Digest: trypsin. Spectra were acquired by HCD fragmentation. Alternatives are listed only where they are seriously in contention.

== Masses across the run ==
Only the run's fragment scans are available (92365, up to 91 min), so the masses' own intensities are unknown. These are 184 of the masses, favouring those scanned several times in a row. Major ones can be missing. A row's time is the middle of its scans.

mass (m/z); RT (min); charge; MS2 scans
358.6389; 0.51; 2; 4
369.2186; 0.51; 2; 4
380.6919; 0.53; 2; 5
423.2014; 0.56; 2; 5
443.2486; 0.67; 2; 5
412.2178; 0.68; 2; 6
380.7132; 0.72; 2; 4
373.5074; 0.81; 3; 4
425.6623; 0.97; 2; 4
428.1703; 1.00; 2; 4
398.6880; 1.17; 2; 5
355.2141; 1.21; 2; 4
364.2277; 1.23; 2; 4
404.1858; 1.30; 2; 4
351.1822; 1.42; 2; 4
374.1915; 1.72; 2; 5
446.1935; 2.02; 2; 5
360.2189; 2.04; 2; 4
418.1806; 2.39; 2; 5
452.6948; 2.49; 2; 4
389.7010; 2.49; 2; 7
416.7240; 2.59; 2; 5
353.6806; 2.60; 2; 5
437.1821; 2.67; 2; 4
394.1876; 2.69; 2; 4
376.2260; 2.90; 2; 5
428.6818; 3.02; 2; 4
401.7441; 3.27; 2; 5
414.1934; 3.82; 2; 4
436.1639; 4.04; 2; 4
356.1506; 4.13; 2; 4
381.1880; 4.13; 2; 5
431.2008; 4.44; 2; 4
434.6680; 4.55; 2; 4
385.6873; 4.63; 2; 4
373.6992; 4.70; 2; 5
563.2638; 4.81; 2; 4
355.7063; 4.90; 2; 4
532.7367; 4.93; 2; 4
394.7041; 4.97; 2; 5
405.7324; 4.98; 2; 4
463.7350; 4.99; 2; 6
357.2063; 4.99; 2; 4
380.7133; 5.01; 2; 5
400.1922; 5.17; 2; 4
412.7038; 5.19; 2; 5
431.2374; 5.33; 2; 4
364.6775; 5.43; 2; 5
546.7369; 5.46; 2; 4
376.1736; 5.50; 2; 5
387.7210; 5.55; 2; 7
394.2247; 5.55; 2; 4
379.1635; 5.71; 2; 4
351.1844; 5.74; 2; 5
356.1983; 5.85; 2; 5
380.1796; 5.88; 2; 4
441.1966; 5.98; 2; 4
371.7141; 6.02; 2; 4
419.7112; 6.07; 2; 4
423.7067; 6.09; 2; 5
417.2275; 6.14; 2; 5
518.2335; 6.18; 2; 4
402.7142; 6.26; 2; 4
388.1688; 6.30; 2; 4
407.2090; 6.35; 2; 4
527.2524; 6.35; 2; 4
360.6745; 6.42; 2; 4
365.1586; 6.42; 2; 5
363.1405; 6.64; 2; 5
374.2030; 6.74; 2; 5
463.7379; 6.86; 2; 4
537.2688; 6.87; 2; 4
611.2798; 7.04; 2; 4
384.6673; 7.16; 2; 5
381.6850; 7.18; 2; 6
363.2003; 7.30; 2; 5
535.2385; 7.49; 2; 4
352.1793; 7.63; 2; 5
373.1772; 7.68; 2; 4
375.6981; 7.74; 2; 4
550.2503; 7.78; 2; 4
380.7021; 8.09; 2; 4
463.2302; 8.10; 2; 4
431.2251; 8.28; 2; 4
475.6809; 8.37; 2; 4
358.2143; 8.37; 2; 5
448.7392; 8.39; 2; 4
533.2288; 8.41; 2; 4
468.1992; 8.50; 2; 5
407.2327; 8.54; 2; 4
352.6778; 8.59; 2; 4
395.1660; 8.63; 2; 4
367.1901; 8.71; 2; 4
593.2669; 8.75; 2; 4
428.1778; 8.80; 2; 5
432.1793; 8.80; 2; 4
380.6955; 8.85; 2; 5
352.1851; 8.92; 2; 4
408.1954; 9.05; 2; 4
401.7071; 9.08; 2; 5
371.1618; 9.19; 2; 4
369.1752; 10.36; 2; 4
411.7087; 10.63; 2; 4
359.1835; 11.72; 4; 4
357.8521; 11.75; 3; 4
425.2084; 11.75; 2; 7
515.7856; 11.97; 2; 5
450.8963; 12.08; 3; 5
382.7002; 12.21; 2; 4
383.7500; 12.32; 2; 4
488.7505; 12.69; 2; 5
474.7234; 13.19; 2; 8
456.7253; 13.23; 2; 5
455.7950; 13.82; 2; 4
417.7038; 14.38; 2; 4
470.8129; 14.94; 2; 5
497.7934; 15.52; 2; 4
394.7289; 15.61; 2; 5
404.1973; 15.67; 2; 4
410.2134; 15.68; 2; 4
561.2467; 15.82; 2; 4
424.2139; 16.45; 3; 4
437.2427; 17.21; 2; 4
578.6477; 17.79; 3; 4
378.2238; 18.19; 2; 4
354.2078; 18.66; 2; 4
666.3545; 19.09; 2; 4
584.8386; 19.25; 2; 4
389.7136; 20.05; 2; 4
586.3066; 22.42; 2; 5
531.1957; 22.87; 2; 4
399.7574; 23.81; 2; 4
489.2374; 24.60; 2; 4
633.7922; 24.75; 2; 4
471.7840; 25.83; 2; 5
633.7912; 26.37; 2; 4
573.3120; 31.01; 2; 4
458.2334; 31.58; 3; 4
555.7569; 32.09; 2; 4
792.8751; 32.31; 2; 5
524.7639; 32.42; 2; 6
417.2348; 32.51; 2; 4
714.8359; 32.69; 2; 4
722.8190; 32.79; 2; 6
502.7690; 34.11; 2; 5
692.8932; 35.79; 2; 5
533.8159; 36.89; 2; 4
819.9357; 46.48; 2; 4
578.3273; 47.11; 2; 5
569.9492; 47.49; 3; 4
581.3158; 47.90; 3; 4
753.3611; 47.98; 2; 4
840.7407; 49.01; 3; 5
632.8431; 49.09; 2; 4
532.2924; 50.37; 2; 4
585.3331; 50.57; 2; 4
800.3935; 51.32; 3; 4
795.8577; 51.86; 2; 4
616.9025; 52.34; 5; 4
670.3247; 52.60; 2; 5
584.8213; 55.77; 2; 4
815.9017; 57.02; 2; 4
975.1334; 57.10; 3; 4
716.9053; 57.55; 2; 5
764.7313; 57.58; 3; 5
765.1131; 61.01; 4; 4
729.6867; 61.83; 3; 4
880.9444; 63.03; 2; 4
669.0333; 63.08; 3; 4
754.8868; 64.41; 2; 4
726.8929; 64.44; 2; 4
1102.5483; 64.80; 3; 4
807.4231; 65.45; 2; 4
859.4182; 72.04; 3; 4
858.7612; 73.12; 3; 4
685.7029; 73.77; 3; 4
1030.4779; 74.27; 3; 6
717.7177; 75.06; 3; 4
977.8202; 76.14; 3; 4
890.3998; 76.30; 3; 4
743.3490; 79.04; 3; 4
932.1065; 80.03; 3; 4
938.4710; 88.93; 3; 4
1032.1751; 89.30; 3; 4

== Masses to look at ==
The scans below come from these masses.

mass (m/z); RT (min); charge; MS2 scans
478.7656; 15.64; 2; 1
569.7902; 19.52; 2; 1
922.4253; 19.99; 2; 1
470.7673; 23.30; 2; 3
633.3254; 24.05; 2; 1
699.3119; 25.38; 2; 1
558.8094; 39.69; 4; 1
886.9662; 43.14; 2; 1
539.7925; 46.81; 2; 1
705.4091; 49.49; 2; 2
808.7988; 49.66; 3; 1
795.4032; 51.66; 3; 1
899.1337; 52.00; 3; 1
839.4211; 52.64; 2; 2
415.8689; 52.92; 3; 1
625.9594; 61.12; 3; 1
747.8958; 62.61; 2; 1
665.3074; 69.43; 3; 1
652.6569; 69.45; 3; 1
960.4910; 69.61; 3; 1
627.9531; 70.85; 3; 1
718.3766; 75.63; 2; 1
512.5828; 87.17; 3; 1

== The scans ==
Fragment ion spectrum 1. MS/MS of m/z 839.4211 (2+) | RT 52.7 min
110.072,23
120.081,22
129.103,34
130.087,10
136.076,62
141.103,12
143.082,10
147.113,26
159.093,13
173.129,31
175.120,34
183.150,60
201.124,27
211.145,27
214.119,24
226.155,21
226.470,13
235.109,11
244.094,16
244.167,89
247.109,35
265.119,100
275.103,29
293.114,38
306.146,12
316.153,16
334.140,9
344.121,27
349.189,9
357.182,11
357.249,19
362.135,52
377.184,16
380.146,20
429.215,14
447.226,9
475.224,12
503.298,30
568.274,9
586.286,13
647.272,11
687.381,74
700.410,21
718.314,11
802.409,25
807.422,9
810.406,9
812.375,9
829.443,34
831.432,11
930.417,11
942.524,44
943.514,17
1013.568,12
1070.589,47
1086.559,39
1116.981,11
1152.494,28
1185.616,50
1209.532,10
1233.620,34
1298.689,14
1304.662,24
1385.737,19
Likeliest peptide: EYSLDGALENTQLPK
Confidence: almost certain
Assignments: a2 = 265.12, y2 = 244.17, imm Y = 136.08, int(LP-CO) = 183.15, b3-H2O = 362.14, y11 = 1185.62, y10 = 1070.59, y8 = 942.52, b2 = 293.11, y7 = 829.44, y1-H2O = 129.10, int(SL-CO) = 173.13, b2-H2O = 275.10, int(LP) = 211.15, int(SL) = 201.12, y1 = 147.11, y2-H2O = 226.16, b3 = 380.15, y13 = 1385.74, y3 = 357.25, int(EN) = 244.09, int(SLD) = 316.15, y12 = 1298.69, y9 = 1013.57, b4-H2O = 475.22, b7-H2O = 718.31, b6-H2O = 647.27, y1-NH3 = 130.09

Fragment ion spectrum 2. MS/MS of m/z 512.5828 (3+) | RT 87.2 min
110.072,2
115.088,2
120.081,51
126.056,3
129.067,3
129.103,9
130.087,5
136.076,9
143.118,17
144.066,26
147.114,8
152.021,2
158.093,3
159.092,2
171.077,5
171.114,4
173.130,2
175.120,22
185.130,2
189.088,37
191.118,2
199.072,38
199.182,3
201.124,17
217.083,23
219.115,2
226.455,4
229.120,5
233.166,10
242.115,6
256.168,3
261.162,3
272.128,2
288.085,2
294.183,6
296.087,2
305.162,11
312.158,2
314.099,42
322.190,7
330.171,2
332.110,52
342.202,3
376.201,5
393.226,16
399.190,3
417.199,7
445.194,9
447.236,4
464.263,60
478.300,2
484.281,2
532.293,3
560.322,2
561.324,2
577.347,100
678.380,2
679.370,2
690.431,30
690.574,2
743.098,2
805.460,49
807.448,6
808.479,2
Likeliest peptide: unidentified

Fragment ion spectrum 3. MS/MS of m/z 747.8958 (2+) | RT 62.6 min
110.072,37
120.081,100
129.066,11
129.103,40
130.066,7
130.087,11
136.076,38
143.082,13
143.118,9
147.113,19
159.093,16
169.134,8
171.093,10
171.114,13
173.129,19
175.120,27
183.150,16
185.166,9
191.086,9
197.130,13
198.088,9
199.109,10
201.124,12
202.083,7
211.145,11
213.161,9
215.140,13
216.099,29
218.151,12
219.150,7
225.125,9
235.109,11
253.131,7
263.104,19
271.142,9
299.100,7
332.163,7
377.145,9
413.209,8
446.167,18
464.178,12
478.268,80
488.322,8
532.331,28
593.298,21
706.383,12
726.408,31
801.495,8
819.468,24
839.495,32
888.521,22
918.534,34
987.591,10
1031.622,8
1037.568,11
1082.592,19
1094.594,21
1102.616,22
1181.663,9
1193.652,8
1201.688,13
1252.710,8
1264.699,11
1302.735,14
Likeliest peptide: FDNSIVLIDPYAK
Confidence: almost certain
Assignments: imm F = 120.08, y4 = 478.27, y1-H2O = 129.10, imm Y = 136.08, y8 = 918.53, y7 = 819.47, y5 = 593.30, b2 = 263.10, y1 = 147.11, b4-H2O = 446.17, y2 = 218.15, y2-NH3 = 201.12, y6 = 706.38, b4 = 464.18, y1-NH3 = 130.09, a2 = 235.11, b3 = 377.15, y9 = 1031.62, int(PYA) = 332.16

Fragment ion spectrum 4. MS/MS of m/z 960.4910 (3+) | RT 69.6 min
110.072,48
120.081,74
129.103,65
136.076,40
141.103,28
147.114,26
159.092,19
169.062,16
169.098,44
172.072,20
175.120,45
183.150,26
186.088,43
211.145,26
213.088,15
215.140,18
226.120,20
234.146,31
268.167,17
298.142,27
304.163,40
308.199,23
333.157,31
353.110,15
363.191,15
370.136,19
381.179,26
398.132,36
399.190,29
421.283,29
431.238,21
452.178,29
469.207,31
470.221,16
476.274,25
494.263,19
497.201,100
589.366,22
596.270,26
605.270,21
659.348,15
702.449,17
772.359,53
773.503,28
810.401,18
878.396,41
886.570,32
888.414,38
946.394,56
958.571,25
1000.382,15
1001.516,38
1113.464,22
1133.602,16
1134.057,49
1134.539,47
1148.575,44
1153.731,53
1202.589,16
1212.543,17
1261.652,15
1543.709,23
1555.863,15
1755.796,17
Likeliest peptide: QGDNVVLMSNHQSEADPAVIALLLESK isolated at M+1
Confidence: about even
Lower-ranked matches: QGDN(+0.98)VVLMSNHQSEADPAVIALLLESK (less likely); Q(+0.98)GDNVVLMSNHQSEADPAVIALLLESK (less likely)
The extra dalton could be deamidation or an isotope peak.
Assignments for the first candidate: b5-NH3 = 497.20, y1-H2O = 129.10, y11 = 1153.73, imm H = 110.07, b2 = 186.09, b4-NH3 = 398.13, y8 = 886.57, y2 = 234.15, y1 = 147.11, b6-NH3 = 596.27, y4 = 476.27, y5 = 589.37, int(VLMS) = 431.24, y6 = 702.45, int(PAV) = 268.17, y21++ = 1133.60, b2-NH3 = 169.06, y15 = 1555.86, y3 = 363.19

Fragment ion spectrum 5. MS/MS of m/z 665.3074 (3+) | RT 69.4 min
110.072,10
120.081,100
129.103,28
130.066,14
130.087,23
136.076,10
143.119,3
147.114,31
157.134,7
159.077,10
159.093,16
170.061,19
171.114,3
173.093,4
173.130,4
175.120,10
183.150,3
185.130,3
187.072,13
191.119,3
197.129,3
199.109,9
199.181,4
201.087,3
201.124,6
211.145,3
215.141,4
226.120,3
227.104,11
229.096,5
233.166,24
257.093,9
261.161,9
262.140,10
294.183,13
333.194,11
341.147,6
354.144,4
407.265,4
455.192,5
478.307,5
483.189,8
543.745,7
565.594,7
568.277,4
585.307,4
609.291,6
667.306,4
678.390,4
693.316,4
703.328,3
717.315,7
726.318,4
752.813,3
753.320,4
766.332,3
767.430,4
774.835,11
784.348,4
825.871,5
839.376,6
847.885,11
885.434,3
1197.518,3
Likeliest peptide: DAIPENLPPLTADFAEDK plus a calcium ion in place of two protons (+37.947 Da), site not determined
Confidence: about even
Assignments: imm F = 120.08, y1 = 147.11, y1-H2O = 129.10, y1-NH3 = 130.09, b2 = 187.07, y15++ = 847.89, a2 = 159.08, y2 = 262.14, y15+++ = 565.59, y5 = 609.29, int(PEN) = 341.15, y15-NH3++ = 839.38, y13-NH3++ = 726.32

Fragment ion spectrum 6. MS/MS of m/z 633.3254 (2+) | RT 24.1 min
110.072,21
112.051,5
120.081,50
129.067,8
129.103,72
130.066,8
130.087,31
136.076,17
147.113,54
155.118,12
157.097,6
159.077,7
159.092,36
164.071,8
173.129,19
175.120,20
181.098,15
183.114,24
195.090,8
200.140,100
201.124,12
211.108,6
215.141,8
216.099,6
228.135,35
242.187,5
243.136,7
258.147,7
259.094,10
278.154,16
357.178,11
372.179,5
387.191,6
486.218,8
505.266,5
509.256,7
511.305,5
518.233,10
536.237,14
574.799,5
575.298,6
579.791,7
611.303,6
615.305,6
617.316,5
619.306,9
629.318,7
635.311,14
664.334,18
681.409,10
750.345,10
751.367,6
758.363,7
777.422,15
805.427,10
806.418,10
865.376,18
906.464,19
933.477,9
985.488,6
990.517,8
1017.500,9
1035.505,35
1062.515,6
Likeliest peptide: NLEEIKEEMK isolated at M+3
Confidence: almost certain
Assignments: a2 = 200.14, y1-H2O = 129.10, y1 = 147.11, b2 = 228.14, y8 = 1035.51, y1-NH3 = 130.09, y7 = 906.46, y5 = 664.33, y2 = 278.15, y6 = 777.42, y4 = 536.24, b3 = 357.18, y4-H2O = 518.23, int(EE) = 259.09, y8-H2O = 1017.50, int(LE-CO) = 215.14, b4 = 486.22, int(KE) = 258.15, y8-H2O++ = 509.26, int(LE) = 243.14, int(KEE) = 387.19, b2-NH3 = 211.11, b8 = 985.49, y9++ isotope = 575.30, y9++ = 574.80, int(LEE) = 372.18, int(IK) = 242.19

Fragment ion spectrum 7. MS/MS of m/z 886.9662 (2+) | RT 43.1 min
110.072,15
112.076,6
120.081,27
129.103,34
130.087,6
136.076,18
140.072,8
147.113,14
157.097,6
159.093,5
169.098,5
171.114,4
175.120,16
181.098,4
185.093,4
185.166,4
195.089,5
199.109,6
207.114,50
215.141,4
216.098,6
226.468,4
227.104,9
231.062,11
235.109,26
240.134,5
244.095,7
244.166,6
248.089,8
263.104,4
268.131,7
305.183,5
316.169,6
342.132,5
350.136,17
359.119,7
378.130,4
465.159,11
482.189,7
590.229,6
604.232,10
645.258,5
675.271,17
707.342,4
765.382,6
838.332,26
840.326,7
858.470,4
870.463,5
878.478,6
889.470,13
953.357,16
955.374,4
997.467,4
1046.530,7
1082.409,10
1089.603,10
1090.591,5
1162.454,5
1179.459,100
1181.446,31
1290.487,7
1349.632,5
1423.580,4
Likeliest peptide: not identified

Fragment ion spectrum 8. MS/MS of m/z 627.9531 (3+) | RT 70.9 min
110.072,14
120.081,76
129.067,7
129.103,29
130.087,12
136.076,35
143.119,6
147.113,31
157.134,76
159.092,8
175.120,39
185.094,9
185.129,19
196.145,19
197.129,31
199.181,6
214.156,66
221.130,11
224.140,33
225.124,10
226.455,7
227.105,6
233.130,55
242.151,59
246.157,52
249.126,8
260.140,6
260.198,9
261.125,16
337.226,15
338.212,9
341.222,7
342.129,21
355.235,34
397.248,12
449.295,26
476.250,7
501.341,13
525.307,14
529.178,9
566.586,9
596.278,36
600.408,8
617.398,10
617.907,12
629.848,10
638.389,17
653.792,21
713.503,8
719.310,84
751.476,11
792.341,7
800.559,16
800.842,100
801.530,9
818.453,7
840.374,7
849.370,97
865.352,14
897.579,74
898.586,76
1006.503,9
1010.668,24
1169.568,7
Likeliest peptide: ALPYMDFVFGNETEAR with a sodium ion in place of a proton (+21.982 Da); the site is not settled
Confidence: highly likely
Assignments: y13++ = 800.84, y14++ = 849.37, y12++ = 719.31, imm F = 120.08, a2 = 157.13, int(PY-CO) = 233.13, y2 = 246.16, y1 = 175.12, y10++ = 596.28, imm Y = 136.08, y11++ = 653.79, b2 = 185.13, int(PY) = 261.13, y14+++ = 566.59, y14-H2O++ = 840.37, y4 = 476.25

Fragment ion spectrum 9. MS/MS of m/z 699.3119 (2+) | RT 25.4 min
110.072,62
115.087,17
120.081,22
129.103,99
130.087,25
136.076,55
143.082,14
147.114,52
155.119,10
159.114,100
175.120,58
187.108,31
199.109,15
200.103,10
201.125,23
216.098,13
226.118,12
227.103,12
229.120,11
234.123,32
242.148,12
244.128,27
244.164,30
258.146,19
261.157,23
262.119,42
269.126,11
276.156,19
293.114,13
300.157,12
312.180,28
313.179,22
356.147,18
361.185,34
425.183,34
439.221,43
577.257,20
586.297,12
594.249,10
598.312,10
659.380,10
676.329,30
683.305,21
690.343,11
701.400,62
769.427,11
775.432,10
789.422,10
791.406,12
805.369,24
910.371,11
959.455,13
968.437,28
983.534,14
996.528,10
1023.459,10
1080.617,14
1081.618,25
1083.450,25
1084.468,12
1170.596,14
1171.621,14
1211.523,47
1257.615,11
Likeliest peptide: SVGADYEVTDGER
Confidence: almost certain
Assignments: a2 = 159.11, y1 = 175.12, imm Y = 136.08, y11 = 1211.52, y3 = 361.19, b2 = 187.11, y6 = 676.33, y8 = 968.44, b3 = 244.13, y9 = 1083.45, y7 = 805.37, y5 = 577.26, b3-H2O = 226.12

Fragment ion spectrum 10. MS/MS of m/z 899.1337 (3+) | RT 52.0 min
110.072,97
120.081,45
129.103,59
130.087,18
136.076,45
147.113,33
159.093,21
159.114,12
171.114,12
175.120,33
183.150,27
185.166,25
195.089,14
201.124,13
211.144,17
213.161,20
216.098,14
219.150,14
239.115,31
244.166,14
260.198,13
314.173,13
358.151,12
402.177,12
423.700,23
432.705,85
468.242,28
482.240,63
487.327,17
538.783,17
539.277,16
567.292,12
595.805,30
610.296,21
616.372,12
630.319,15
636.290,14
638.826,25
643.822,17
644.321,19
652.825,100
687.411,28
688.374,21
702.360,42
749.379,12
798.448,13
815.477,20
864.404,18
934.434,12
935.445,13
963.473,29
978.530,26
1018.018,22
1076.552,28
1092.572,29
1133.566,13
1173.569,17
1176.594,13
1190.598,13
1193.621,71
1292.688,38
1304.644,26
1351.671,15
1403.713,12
Likeliest peptide: HTYPHLDVIGGNVVTNYQAENLIK
Confidence: almost certain
Assignments: b12++ = 652.83, imm H = 110.07, b7++ = 432.71, y10 = 1193.62, b8++ = 482.24, y1-H2O = 129.10, imm Y = 136.08, b13++ = 702.36, y11 = 1292.69, y1 = 147.11, b2 = 239.12, b11++ = 595.81, y9 = 1092.57, b8 = 963.47, y6 = 687.41, b9 = 1076.55, y8 = 978.53, b12 = 1304.64, int(VI-CO) = 185.17, b7-H2O++ = 423.70, int(VI) = 213.16, b12-H2O++ isotope = 644.32, b7 = 864.40, y1-NH3 = 130.09, b9++ = 538.78, b12-H2O++ = 643.82, y4 = 487.33, int(TN) = 216.10, b5 = 636.29, y4++ = 244.17, y2 = 260.20, y10-NH3 = 1176.59, int(VT) = 201.12, b11 = 1190.60, b10++ = 567.29, int(IG) = 171.11, y5 = 616.37, b13 = 1403.71, b3 = 402.18, b6 = 749.38

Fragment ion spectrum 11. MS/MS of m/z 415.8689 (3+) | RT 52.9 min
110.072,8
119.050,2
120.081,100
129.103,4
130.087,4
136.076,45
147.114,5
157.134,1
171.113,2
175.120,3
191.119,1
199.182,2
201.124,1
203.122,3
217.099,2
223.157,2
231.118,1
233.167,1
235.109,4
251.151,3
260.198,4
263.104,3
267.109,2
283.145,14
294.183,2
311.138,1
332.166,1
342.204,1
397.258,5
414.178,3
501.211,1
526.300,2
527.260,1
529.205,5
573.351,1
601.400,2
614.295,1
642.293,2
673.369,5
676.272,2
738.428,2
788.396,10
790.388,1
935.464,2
Likeliest peptide: FYFDFEHLK
Confidence: almost certain
Assignments: imm F = 120.08, imm Y = 136.08, a2 = 283.15, y6 = 788.40, imm H = 110.07, y1 = 147.11, y5 = 673.37, y3 = 397.26, int(DFEH) = 529.21, y1-H2O = 129.10, int(FD-CO) = 235.11, y2 = 260.20, y1-NH3 = 130.09, int(HL) = 251.15, int(FEH) = 414.18, int(FD) = 263.10, y7 = 935.46, int(EH) = 267.11, y4 = 526.30, int(HL-CO) = 223.16, int(FEHL) = 527.26, b2 = 311.14

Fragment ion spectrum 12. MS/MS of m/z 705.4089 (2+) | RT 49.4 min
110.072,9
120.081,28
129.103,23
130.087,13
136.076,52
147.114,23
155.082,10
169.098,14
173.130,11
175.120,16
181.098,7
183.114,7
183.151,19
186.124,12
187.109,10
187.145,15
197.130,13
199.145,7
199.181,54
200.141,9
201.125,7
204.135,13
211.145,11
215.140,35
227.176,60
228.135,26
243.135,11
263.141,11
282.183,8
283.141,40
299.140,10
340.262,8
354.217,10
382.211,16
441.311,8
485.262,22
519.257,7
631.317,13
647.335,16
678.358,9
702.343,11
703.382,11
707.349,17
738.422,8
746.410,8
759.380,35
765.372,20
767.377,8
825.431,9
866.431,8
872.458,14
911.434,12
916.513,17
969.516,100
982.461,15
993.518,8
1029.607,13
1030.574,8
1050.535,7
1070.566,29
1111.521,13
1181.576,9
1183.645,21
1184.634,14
Likeliest peptide: LIITPLGAGNEVGR
Confidence: almost certain
Assignments: y10 = 969.52, b2 = 227.18, a2 = 199.18, y8 = 759.38, y11 = 1070.57, y10++ = 485.26, y12 = 1183.65, y1 = 175.12, y9 = 872.46, y6 = 631.32, b3 = 340.26, b4 = 441.31

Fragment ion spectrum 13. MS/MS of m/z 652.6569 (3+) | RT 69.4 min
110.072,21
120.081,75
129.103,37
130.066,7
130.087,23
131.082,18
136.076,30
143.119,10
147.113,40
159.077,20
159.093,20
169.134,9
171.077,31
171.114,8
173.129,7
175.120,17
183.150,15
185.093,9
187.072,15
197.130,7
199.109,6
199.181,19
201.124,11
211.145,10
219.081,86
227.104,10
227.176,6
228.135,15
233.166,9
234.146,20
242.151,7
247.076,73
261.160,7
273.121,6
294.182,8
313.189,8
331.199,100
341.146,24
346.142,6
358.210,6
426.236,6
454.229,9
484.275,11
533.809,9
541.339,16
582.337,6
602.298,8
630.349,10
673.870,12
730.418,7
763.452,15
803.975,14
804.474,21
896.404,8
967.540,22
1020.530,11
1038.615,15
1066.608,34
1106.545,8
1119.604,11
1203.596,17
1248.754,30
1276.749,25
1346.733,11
Likeliest peptide: DAIPENLPPLTADFAEDK
Confidence: highly likely
Assignments: imm F = 120.08, y1 = 147.11, y1-H2O = 129.10, y1-NH3 = 130.09, a2 = 159.08, y11 = 1203.60, b2 = 187.07, y11++ = 602.30, y8 = 896.40, y10 = 1106.55
Probably co-isolated: SAGGLLIGAVVNMRPDLFK (3+, m/z 653.37): b4 = 273.12, y2 = 294.18, y8 = 1020.53, y9 = 1119.60, y12 = 1346.73

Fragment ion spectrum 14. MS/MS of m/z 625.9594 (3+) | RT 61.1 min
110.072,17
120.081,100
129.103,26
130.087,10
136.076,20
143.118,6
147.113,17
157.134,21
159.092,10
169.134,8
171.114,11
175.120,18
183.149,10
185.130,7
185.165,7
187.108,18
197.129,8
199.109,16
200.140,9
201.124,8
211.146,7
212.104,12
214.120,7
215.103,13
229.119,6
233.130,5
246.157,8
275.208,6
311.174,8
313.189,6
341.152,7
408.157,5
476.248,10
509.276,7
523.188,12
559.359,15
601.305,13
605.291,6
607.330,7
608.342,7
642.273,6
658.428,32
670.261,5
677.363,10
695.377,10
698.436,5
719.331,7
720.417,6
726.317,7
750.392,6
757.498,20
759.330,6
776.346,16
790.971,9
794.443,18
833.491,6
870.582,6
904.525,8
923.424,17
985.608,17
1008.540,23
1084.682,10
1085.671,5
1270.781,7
Relative to scan 8, the neutral mass is about 5.98 Da lighter. Shared peaks include that scan's b2, y1, y2 and y4.
Likeliest peptide: ALPYM(+15.99)DFVFGNETEAR
Confidence: almost certain
Assignments: imm F = 120.08, a2 = 157.13, imm Y = 136.08, y1 = 175.12, y8 = 923.42, int(PYM(+15.99)D) = 523.19, y4 = 476.25, y2 = 246.16, y6 = 719.33, b2 = 185.13, y7-NH3 = 759.33, y5 = 605.29, int(PYM(+15.99)DF) = 670.26, int(PYM(+15.99)) = 408.16
Probably co-isolated: VPTPNVSVVDLVVNVAKK (3+, m/z 626.71): y1 = 147.11, b2 = 197.13, y2 = 275.21, b5 = 509.28, y5 = 559.36, b6 = 608.34, y6 = 658.43, b7 = 695.38, y7 = 757.50, b8 = 794.44, y8 = 870.58, y9 = 985.61, b10 = 1008.54, y10 = 1084.68, y12 = 1270.78

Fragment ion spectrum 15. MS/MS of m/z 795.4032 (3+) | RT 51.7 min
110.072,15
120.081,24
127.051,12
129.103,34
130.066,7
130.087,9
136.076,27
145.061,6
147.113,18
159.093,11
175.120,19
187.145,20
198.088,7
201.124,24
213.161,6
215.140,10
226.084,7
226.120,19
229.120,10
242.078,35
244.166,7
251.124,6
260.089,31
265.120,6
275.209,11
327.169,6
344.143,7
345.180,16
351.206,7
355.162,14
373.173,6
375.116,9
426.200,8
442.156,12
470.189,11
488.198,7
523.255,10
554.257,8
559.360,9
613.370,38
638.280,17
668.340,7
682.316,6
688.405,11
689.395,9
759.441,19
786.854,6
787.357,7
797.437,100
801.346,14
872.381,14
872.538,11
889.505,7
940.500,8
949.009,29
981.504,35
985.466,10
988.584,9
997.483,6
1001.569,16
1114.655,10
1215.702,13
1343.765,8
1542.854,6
Likeliest peptide: GSDIDPQEAQQTLELAEANVKK
Confidence: almost certain
Assignments: b3-H2O = 242.08, y1-H2O = 129.10, b3 = 260.09, y17++ = 949.01, y7 = 759.44, y1 = 147.11, y9 = 1001.57, a4 = 345.18, b4-H2O = 355.16, y11 = 1215.70, b2-H2O = 127.05, b5-H2O = 470.19, y2 = 275.21, y6 = 688.41, y10 = 1114.66, y5 = 559.36, y1-NH3 = 130.09, y12 = 1343.77, int(PQEA) = 426.20, int(PQEAQ) = 554.26, y17-NH3++ = 940.50, b5 = 488.20, int(PQEAQQ) = 682.32, y14 = 1542.85, b4 = 373.17, b2 = 145.06

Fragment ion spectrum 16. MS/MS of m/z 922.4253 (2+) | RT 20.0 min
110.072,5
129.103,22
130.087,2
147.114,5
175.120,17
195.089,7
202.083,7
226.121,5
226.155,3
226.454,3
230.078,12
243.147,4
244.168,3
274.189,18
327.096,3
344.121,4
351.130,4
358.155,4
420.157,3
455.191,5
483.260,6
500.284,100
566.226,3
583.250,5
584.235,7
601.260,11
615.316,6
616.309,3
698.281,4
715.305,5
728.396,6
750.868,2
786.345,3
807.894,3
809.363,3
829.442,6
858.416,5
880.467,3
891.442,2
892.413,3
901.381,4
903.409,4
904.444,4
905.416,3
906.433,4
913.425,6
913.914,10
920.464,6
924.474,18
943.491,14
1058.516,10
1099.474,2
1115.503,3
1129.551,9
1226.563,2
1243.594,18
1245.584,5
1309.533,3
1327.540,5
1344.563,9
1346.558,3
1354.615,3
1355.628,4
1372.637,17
Likeliest peptide: NDNKENADNTLDPEVR
Confidence: almost certain
Assignments: y4 = 500.28, y2 = 274.19, y11 = 1243.59, y1 = 175.12, y12 = 1372.64, y8 = 943.49, b2 = 230.08, b5 = 601.26, y9 = 1058.52, prec-NH3++ = 913.91, y10 = 1129.55, b12 = 1344.56, b5-NH3 = 584.24, a2 = 202.08, prec-H2O++ = 913.43, y5 = 615.32, y4-NH3 = 483.26, y7 = 829.44, y6 = 728.40, b12-NH3 = 1327.54, b5-H2O = 583.25, b4-NH3 = 455.19, b6 = 715.31, b3 = 344.12, b6-NH3 = 698.28, y12-NH3 = 1355.63, int(NK) = 243.15, b3-NH3 = 327.10, y14++ = 807.89, y12-H2O = 1354.62, b7 = 786.35, y13++ = 750.87, y11-NH3 = 1226.56

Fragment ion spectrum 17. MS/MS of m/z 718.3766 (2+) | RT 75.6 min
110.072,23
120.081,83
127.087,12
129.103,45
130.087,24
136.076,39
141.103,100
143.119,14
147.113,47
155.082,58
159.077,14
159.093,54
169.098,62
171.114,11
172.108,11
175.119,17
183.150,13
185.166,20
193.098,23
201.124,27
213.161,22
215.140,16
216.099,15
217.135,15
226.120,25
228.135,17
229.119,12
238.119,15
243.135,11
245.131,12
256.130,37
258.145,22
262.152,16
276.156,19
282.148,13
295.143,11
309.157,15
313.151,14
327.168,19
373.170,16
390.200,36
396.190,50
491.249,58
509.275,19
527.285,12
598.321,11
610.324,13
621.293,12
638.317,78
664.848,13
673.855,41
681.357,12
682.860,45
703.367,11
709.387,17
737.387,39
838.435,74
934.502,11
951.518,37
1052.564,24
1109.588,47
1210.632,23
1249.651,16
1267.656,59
Likeliest peptide: APGTGTLTVFTNEK
Confidence: almost certain
Assignments: a2 = 141.10, imm F = 120.08, y5 = 638.32, y7 = 838.44, b2 = 169.10, y12 = 1267.66, y4 = 491.25, int(PG) = 155.08, y10 = 1109.59, y1 = 147.11, y13++ = 682.86, y1-H2O = 129.10, y13-H2O++ = 673.86, y6 = 737.39, y8 = 951.52, int(PGT) = 256.13, y3 = 390.20, int(TV) = 201.12, b3 = 226.12, y1-NH3 = 130.09, y9 = 1052.56, y11 = 1210.63, y2-H2O = 258.15, b4 = 327.17, y2 = 276.16, y12-H2O = 1249.65, int(TL) = 215.14, y3-NH3 = 373.17, b4-H2O = 309.16, int(TN) = 216.10, int(PGT-H2O) = 238.12, int(PGTG) = 313.15, int(GT) = 159.08, int(PG-CO) = 127.09, int(PGTGTL) = 527.29, y5-NH3 = 621.29, b8-H2O = 681.36, b7 = 598.32

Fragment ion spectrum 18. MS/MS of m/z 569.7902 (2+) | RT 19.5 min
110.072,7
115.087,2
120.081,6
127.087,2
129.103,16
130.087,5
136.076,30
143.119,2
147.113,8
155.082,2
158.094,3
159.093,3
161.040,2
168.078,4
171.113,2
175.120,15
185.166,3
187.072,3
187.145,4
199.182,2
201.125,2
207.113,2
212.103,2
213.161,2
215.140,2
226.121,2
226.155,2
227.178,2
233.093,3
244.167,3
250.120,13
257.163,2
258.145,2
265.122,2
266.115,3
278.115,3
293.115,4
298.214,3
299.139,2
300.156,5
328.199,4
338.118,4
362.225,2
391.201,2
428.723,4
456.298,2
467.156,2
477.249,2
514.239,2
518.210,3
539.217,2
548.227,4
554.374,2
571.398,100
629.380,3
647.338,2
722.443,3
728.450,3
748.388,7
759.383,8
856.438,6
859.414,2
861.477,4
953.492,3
Likeliest peptide: QGPPPMVQER
Confidence: more likely than not
Lower-ranked matches: NYITGNTVEK (less likely)
The evidence is split between these peptides.
Assignments for the first candidate: y1 = 175.12, y6 = 759.38, y7 = 856.44, y7++ = 428.72, b2-H2O = 168.08, b3-NH3 = 266.12, y8 = 953.49, a2 = 158.09, b5 = 477.25

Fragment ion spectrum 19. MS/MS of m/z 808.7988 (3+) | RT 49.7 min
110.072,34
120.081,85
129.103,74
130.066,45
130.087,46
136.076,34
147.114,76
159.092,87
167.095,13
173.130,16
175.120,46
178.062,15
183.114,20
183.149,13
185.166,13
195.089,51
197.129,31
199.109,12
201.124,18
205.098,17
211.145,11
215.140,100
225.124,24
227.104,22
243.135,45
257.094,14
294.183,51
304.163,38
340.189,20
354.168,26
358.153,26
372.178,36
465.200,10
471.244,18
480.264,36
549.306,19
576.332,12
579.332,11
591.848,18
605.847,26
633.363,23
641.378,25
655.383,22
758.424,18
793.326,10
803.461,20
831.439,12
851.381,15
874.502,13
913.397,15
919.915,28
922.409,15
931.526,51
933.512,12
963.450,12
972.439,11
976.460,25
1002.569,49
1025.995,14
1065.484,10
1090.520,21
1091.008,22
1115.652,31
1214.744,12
Likeliest peptide: TSSRPTKPLEIVIAGAGLGGLSTAK
Confidence: highly likely
Assignments: y1 = 147.11, y1-H2O = 129.10, y11 = 931.53, y12 = 1002.57, y1-NH3 = 130.09, y13 = 1115.65, b11++ = 605.85, y7 = 633.36, b12++ = 655.38, y9 = 803.46, int(PLE) = 340.19, b10++ = 549.31, y2-NH3 = 201.12, b7 = 758.42, y10 = 874.50, y6 = 576.33

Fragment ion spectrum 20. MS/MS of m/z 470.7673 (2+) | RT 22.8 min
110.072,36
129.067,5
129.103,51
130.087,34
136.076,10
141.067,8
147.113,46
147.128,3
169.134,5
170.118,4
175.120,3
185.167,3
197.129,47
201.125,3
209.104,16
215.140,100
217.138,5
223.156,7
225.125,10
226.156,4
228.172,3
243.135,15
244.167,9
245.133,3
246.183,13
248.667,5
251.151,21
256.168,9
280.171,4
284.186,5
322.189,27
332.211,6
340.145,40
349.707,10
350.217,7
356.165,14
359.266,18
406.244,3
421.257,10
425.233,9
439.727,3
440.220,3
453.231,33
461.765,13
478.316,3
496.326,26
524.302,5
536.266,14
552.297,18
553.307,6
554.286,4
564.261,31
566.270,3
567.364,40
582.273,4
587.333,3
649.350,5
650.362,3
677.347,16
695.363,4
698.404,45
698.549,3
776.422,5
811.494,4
Likeliest peptide: ELMAHLVK
Confidence: almost certain
Assignments: a2 = 215.14, y1-H2O = 129.10, y1 = 147.11, y6 = 698.40, y5 = 567.36, int(MAH) = 340.15, imm H = 110.07, y1-NH3 = 130.09, int(LMAH) = 453.23, b5-H2O = 564.26, int(AHL) = 322.19, y4 = 496.33, int(HL) = 251.15, y3 = 359.27, b6-H2O = 677.35, int(AH) = 209.10, b2 = 243.14, b3-H2O = 356.17, prec-H2O++ = 461.77, y2 = 246.18, y6++ = 349.71, b2-H2O = 225.13, int(AHLV) = 421.26, int(HL-CO) = 223.16, b7-H2O = 776.42, y4++ = 248.67, int(LM-CO) = 217.14, y5++ = 284.19, b5 = 582.27, y7 = 811.49, b6 = 695.36, int(LM) = 245.13, y4-H2O = 478.32, y7++ = 406.24, y2-H2O = 228.17

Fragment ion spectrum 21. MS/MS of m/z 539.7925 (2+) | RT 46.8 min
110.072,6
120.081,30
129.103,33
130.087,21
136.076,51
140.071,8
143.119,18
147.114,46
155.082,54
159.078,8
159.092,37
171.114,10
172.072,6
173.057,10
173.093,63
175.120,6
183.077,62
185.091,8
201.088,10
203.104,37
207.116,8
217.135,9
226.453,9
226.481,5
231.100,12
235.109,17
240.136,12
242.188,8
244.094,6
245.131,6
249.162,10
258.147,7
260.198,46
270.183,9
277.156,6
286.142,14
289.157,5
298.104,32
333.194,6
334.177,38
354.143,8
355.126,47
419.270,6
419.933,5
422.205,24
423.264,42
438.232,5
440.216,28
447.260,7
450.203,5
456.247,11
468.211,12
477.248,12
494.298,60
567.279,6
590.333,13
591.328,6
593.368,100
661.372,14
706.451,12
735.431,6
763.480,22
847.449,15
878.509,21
Likeliest peptide: EADGIVAYLK
Confidence: highly likely
Assignments: y5 = 593.37, a2 = 173.09, b2-H2O = 183.08, y4 = 494.30, imm Y = 136.08, b4-H2O = 355.13, y1 = 147.11, y2 = 260.20, y3 = 423.26, int(VAY) = 334.18, y1-H2O = 129.10, b3-H2O = 298.10, y7 = 763.48, y1-NH3 = 130.09, y8 = 878.51, int(GI-CO) = 143.12, int(AY) = 235.11, int(DGI) = 286.14, b5-H2O = 468.21, y6 = 706.45, b2 = 201.09, int(YL-CO) = 249.16, int(GI) = 171.11, int(DG) = 173.06, int(GIV) = 270.18, y2-H2O = 242.19, int(AY-CO) = 207.12, int(IVAY) = 447.26, b6-H2O = 567.28, int(YL) = 277.16, int(ADG) = 244.09

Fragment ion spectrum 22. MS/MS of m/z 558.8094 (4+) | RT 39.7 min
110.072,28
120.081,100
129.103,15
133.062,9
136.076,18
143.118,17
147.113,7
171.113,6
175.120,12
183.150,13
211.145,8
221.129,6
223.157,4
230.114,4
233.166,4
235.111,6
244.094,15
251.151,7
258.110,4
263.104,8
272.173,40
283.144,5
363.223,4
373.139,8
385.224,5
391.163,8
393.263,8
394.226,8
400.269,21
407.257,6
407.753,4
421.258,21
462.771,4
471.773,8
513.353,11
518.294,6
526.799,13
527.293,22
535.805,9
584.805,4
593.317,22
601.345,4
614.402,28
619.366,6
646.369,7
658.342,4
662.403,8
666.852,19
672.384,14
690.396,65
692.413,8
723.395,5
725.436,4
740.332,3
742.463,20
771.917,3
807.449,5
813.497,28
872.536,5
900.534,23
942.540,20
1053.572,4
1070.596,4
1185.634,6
Likeliest peptide: AVLHPTAPLFDQEAQTLKPR
Confidence: almost certain
Assignments: imm F = 120.08, b7 = 690.40, y2 = 272.17, y5 = 614.40, imm H = 110.07, y7 = 813.50, b9 = 900.53, y10++ = 593.32, y9-NH3++ = 527.29, b4 = 421.26, y3 = 400.27, y6 = 742.46, y8 = 942.54, y11++ = 666.85, a2 = 143.12, int(DQ) = 244.09, b7-H2O = 672.38, y9-H2O++ = 526.80, int(PL-CO) = 183.15, y1 = 175.12, y4 = 513.35, y9++ = 535.81, b8++ = 394.23, a4 = 393.26, a7 = 662.40, int(FDQ) = 391.16, int(FD) = 263.10, y8++ = 471.77, int(PL) = 211.15, int(DQE) = 373.14, int(LH) = 251.15, b2 = 171.11, y7++ = 407.26, y10 = 1185.63, a9 = 872.54, y12++ = 723.40, b8-H2O++ = 385.22, y9 = 1070.60, int(QE) = 258.11, y8-H2O++ = 462.77, int(QT) = 230.11, y10-NH3++ = 584.81, y6-NH3 = 725.44, int(LH-CO) = 223.16, y9-NH3 = 1053.57, b6-H2O = 601.35, y11-NH3++ = 658.34, y6-NH3++ = 363.22, y13++ = 771.92

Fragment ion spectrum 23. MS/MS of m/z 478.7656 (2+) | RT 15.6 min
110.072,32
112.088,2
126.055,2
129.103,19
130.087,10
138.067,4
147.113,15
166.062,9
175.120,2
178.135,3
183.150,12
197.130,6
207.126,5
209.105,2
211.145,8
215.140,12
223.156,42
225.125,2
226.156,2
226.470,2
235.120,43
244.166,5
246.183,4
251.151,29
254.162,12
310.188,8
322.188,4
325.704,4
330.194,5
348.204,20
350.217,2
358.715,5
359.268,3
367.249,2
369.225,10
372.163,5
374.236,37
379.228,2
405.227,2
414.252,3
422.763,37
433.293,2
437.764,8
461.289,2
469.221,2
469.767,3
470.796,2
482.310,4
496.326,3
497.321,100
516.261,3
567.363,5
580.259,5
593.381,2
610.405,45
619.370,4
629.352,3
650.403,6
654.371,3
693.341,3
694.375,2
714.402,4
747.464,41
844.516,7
Relative to scan 20, the neutral mass is about 16.00 Da heavier. The peaks in common include scan 20's y1, y2, y3, y4 and y5. Moved by the same mass, divided by the ion's charge: scan 20's y6 to 714.40, y7++ to 414.25.
Likeliest peptide: ELM(+15.99)AHLVK
Confidence: almost certain
Assignments: imm H = 110.07, y1-H2O = 129.10, y1 = 147.11, a2 = 215.14, y1-NH3 = 130.09, y6-CH4SO = 650.40, b3-H2O = 372.16, y5 = 567.36, b5-H2O = 580.26, y2 = 246.18, y6 = 714.40, b6-H2O = 693.34, y4 = 496.33, y7++ = 414.25, prec-H2O++ = 469.77, y3 = 359.27, b2-H2O = 225.13

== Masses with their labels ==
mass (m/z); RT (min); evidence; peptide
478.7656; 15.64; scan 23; ELM(+15.99)AHLVK
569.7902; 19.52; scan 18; QGPPPMVQER (uncertain)
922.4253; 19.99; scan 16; NDNKENADNTLDPEVR
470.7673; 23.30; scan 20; ELMAHLVK
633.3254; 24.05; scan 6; NLEEIKEEMK isolated at M+3
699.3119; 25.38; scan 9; SVGADYEVTDGER
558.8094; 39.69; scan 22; AVLHPTAPLFDQEAQTLKPR
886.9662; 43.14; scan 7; unknown
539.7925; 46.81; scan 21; EADGIVAYLK
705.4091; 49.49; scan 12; LIITPLGAGNEVGR
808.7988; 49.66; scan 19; TSSRPTKPLEIVIAGAGLGGLSTAK
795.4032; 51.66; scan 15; GSDIDPQEAQQTLELAEANVKK
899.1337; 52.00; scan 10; HTYPHLDVIGGNVVTNYQAENLIK
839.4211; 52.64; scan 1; EYSLDGALENTQLPK
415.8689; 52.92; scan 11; FYFDFEHLK
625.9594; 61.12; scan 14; ALPYM(+15.99)DFVFGNETEAR
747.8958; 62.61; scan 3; FDNSIVLIDPYAK
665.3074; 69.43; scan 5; DAIPENLPPLTADFAEDK + a calcium ion in place of two protons (+37.947 Da) (site open) (only a guess)
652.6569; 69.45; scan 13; DAIPENLPPLTADFAEDK
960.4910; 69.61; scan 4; QGDNVVLMSNHQSEADPAVIALLLESK isolated at M+1 (uncertain)
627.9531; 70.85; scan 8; ALPYMDFVFGNETEAR with a sodium ion in place of a proton (+21.982 Da) (unlocalised)
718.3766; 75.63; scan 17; APGTGTLTVFTNEK
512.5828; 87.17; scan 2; unknown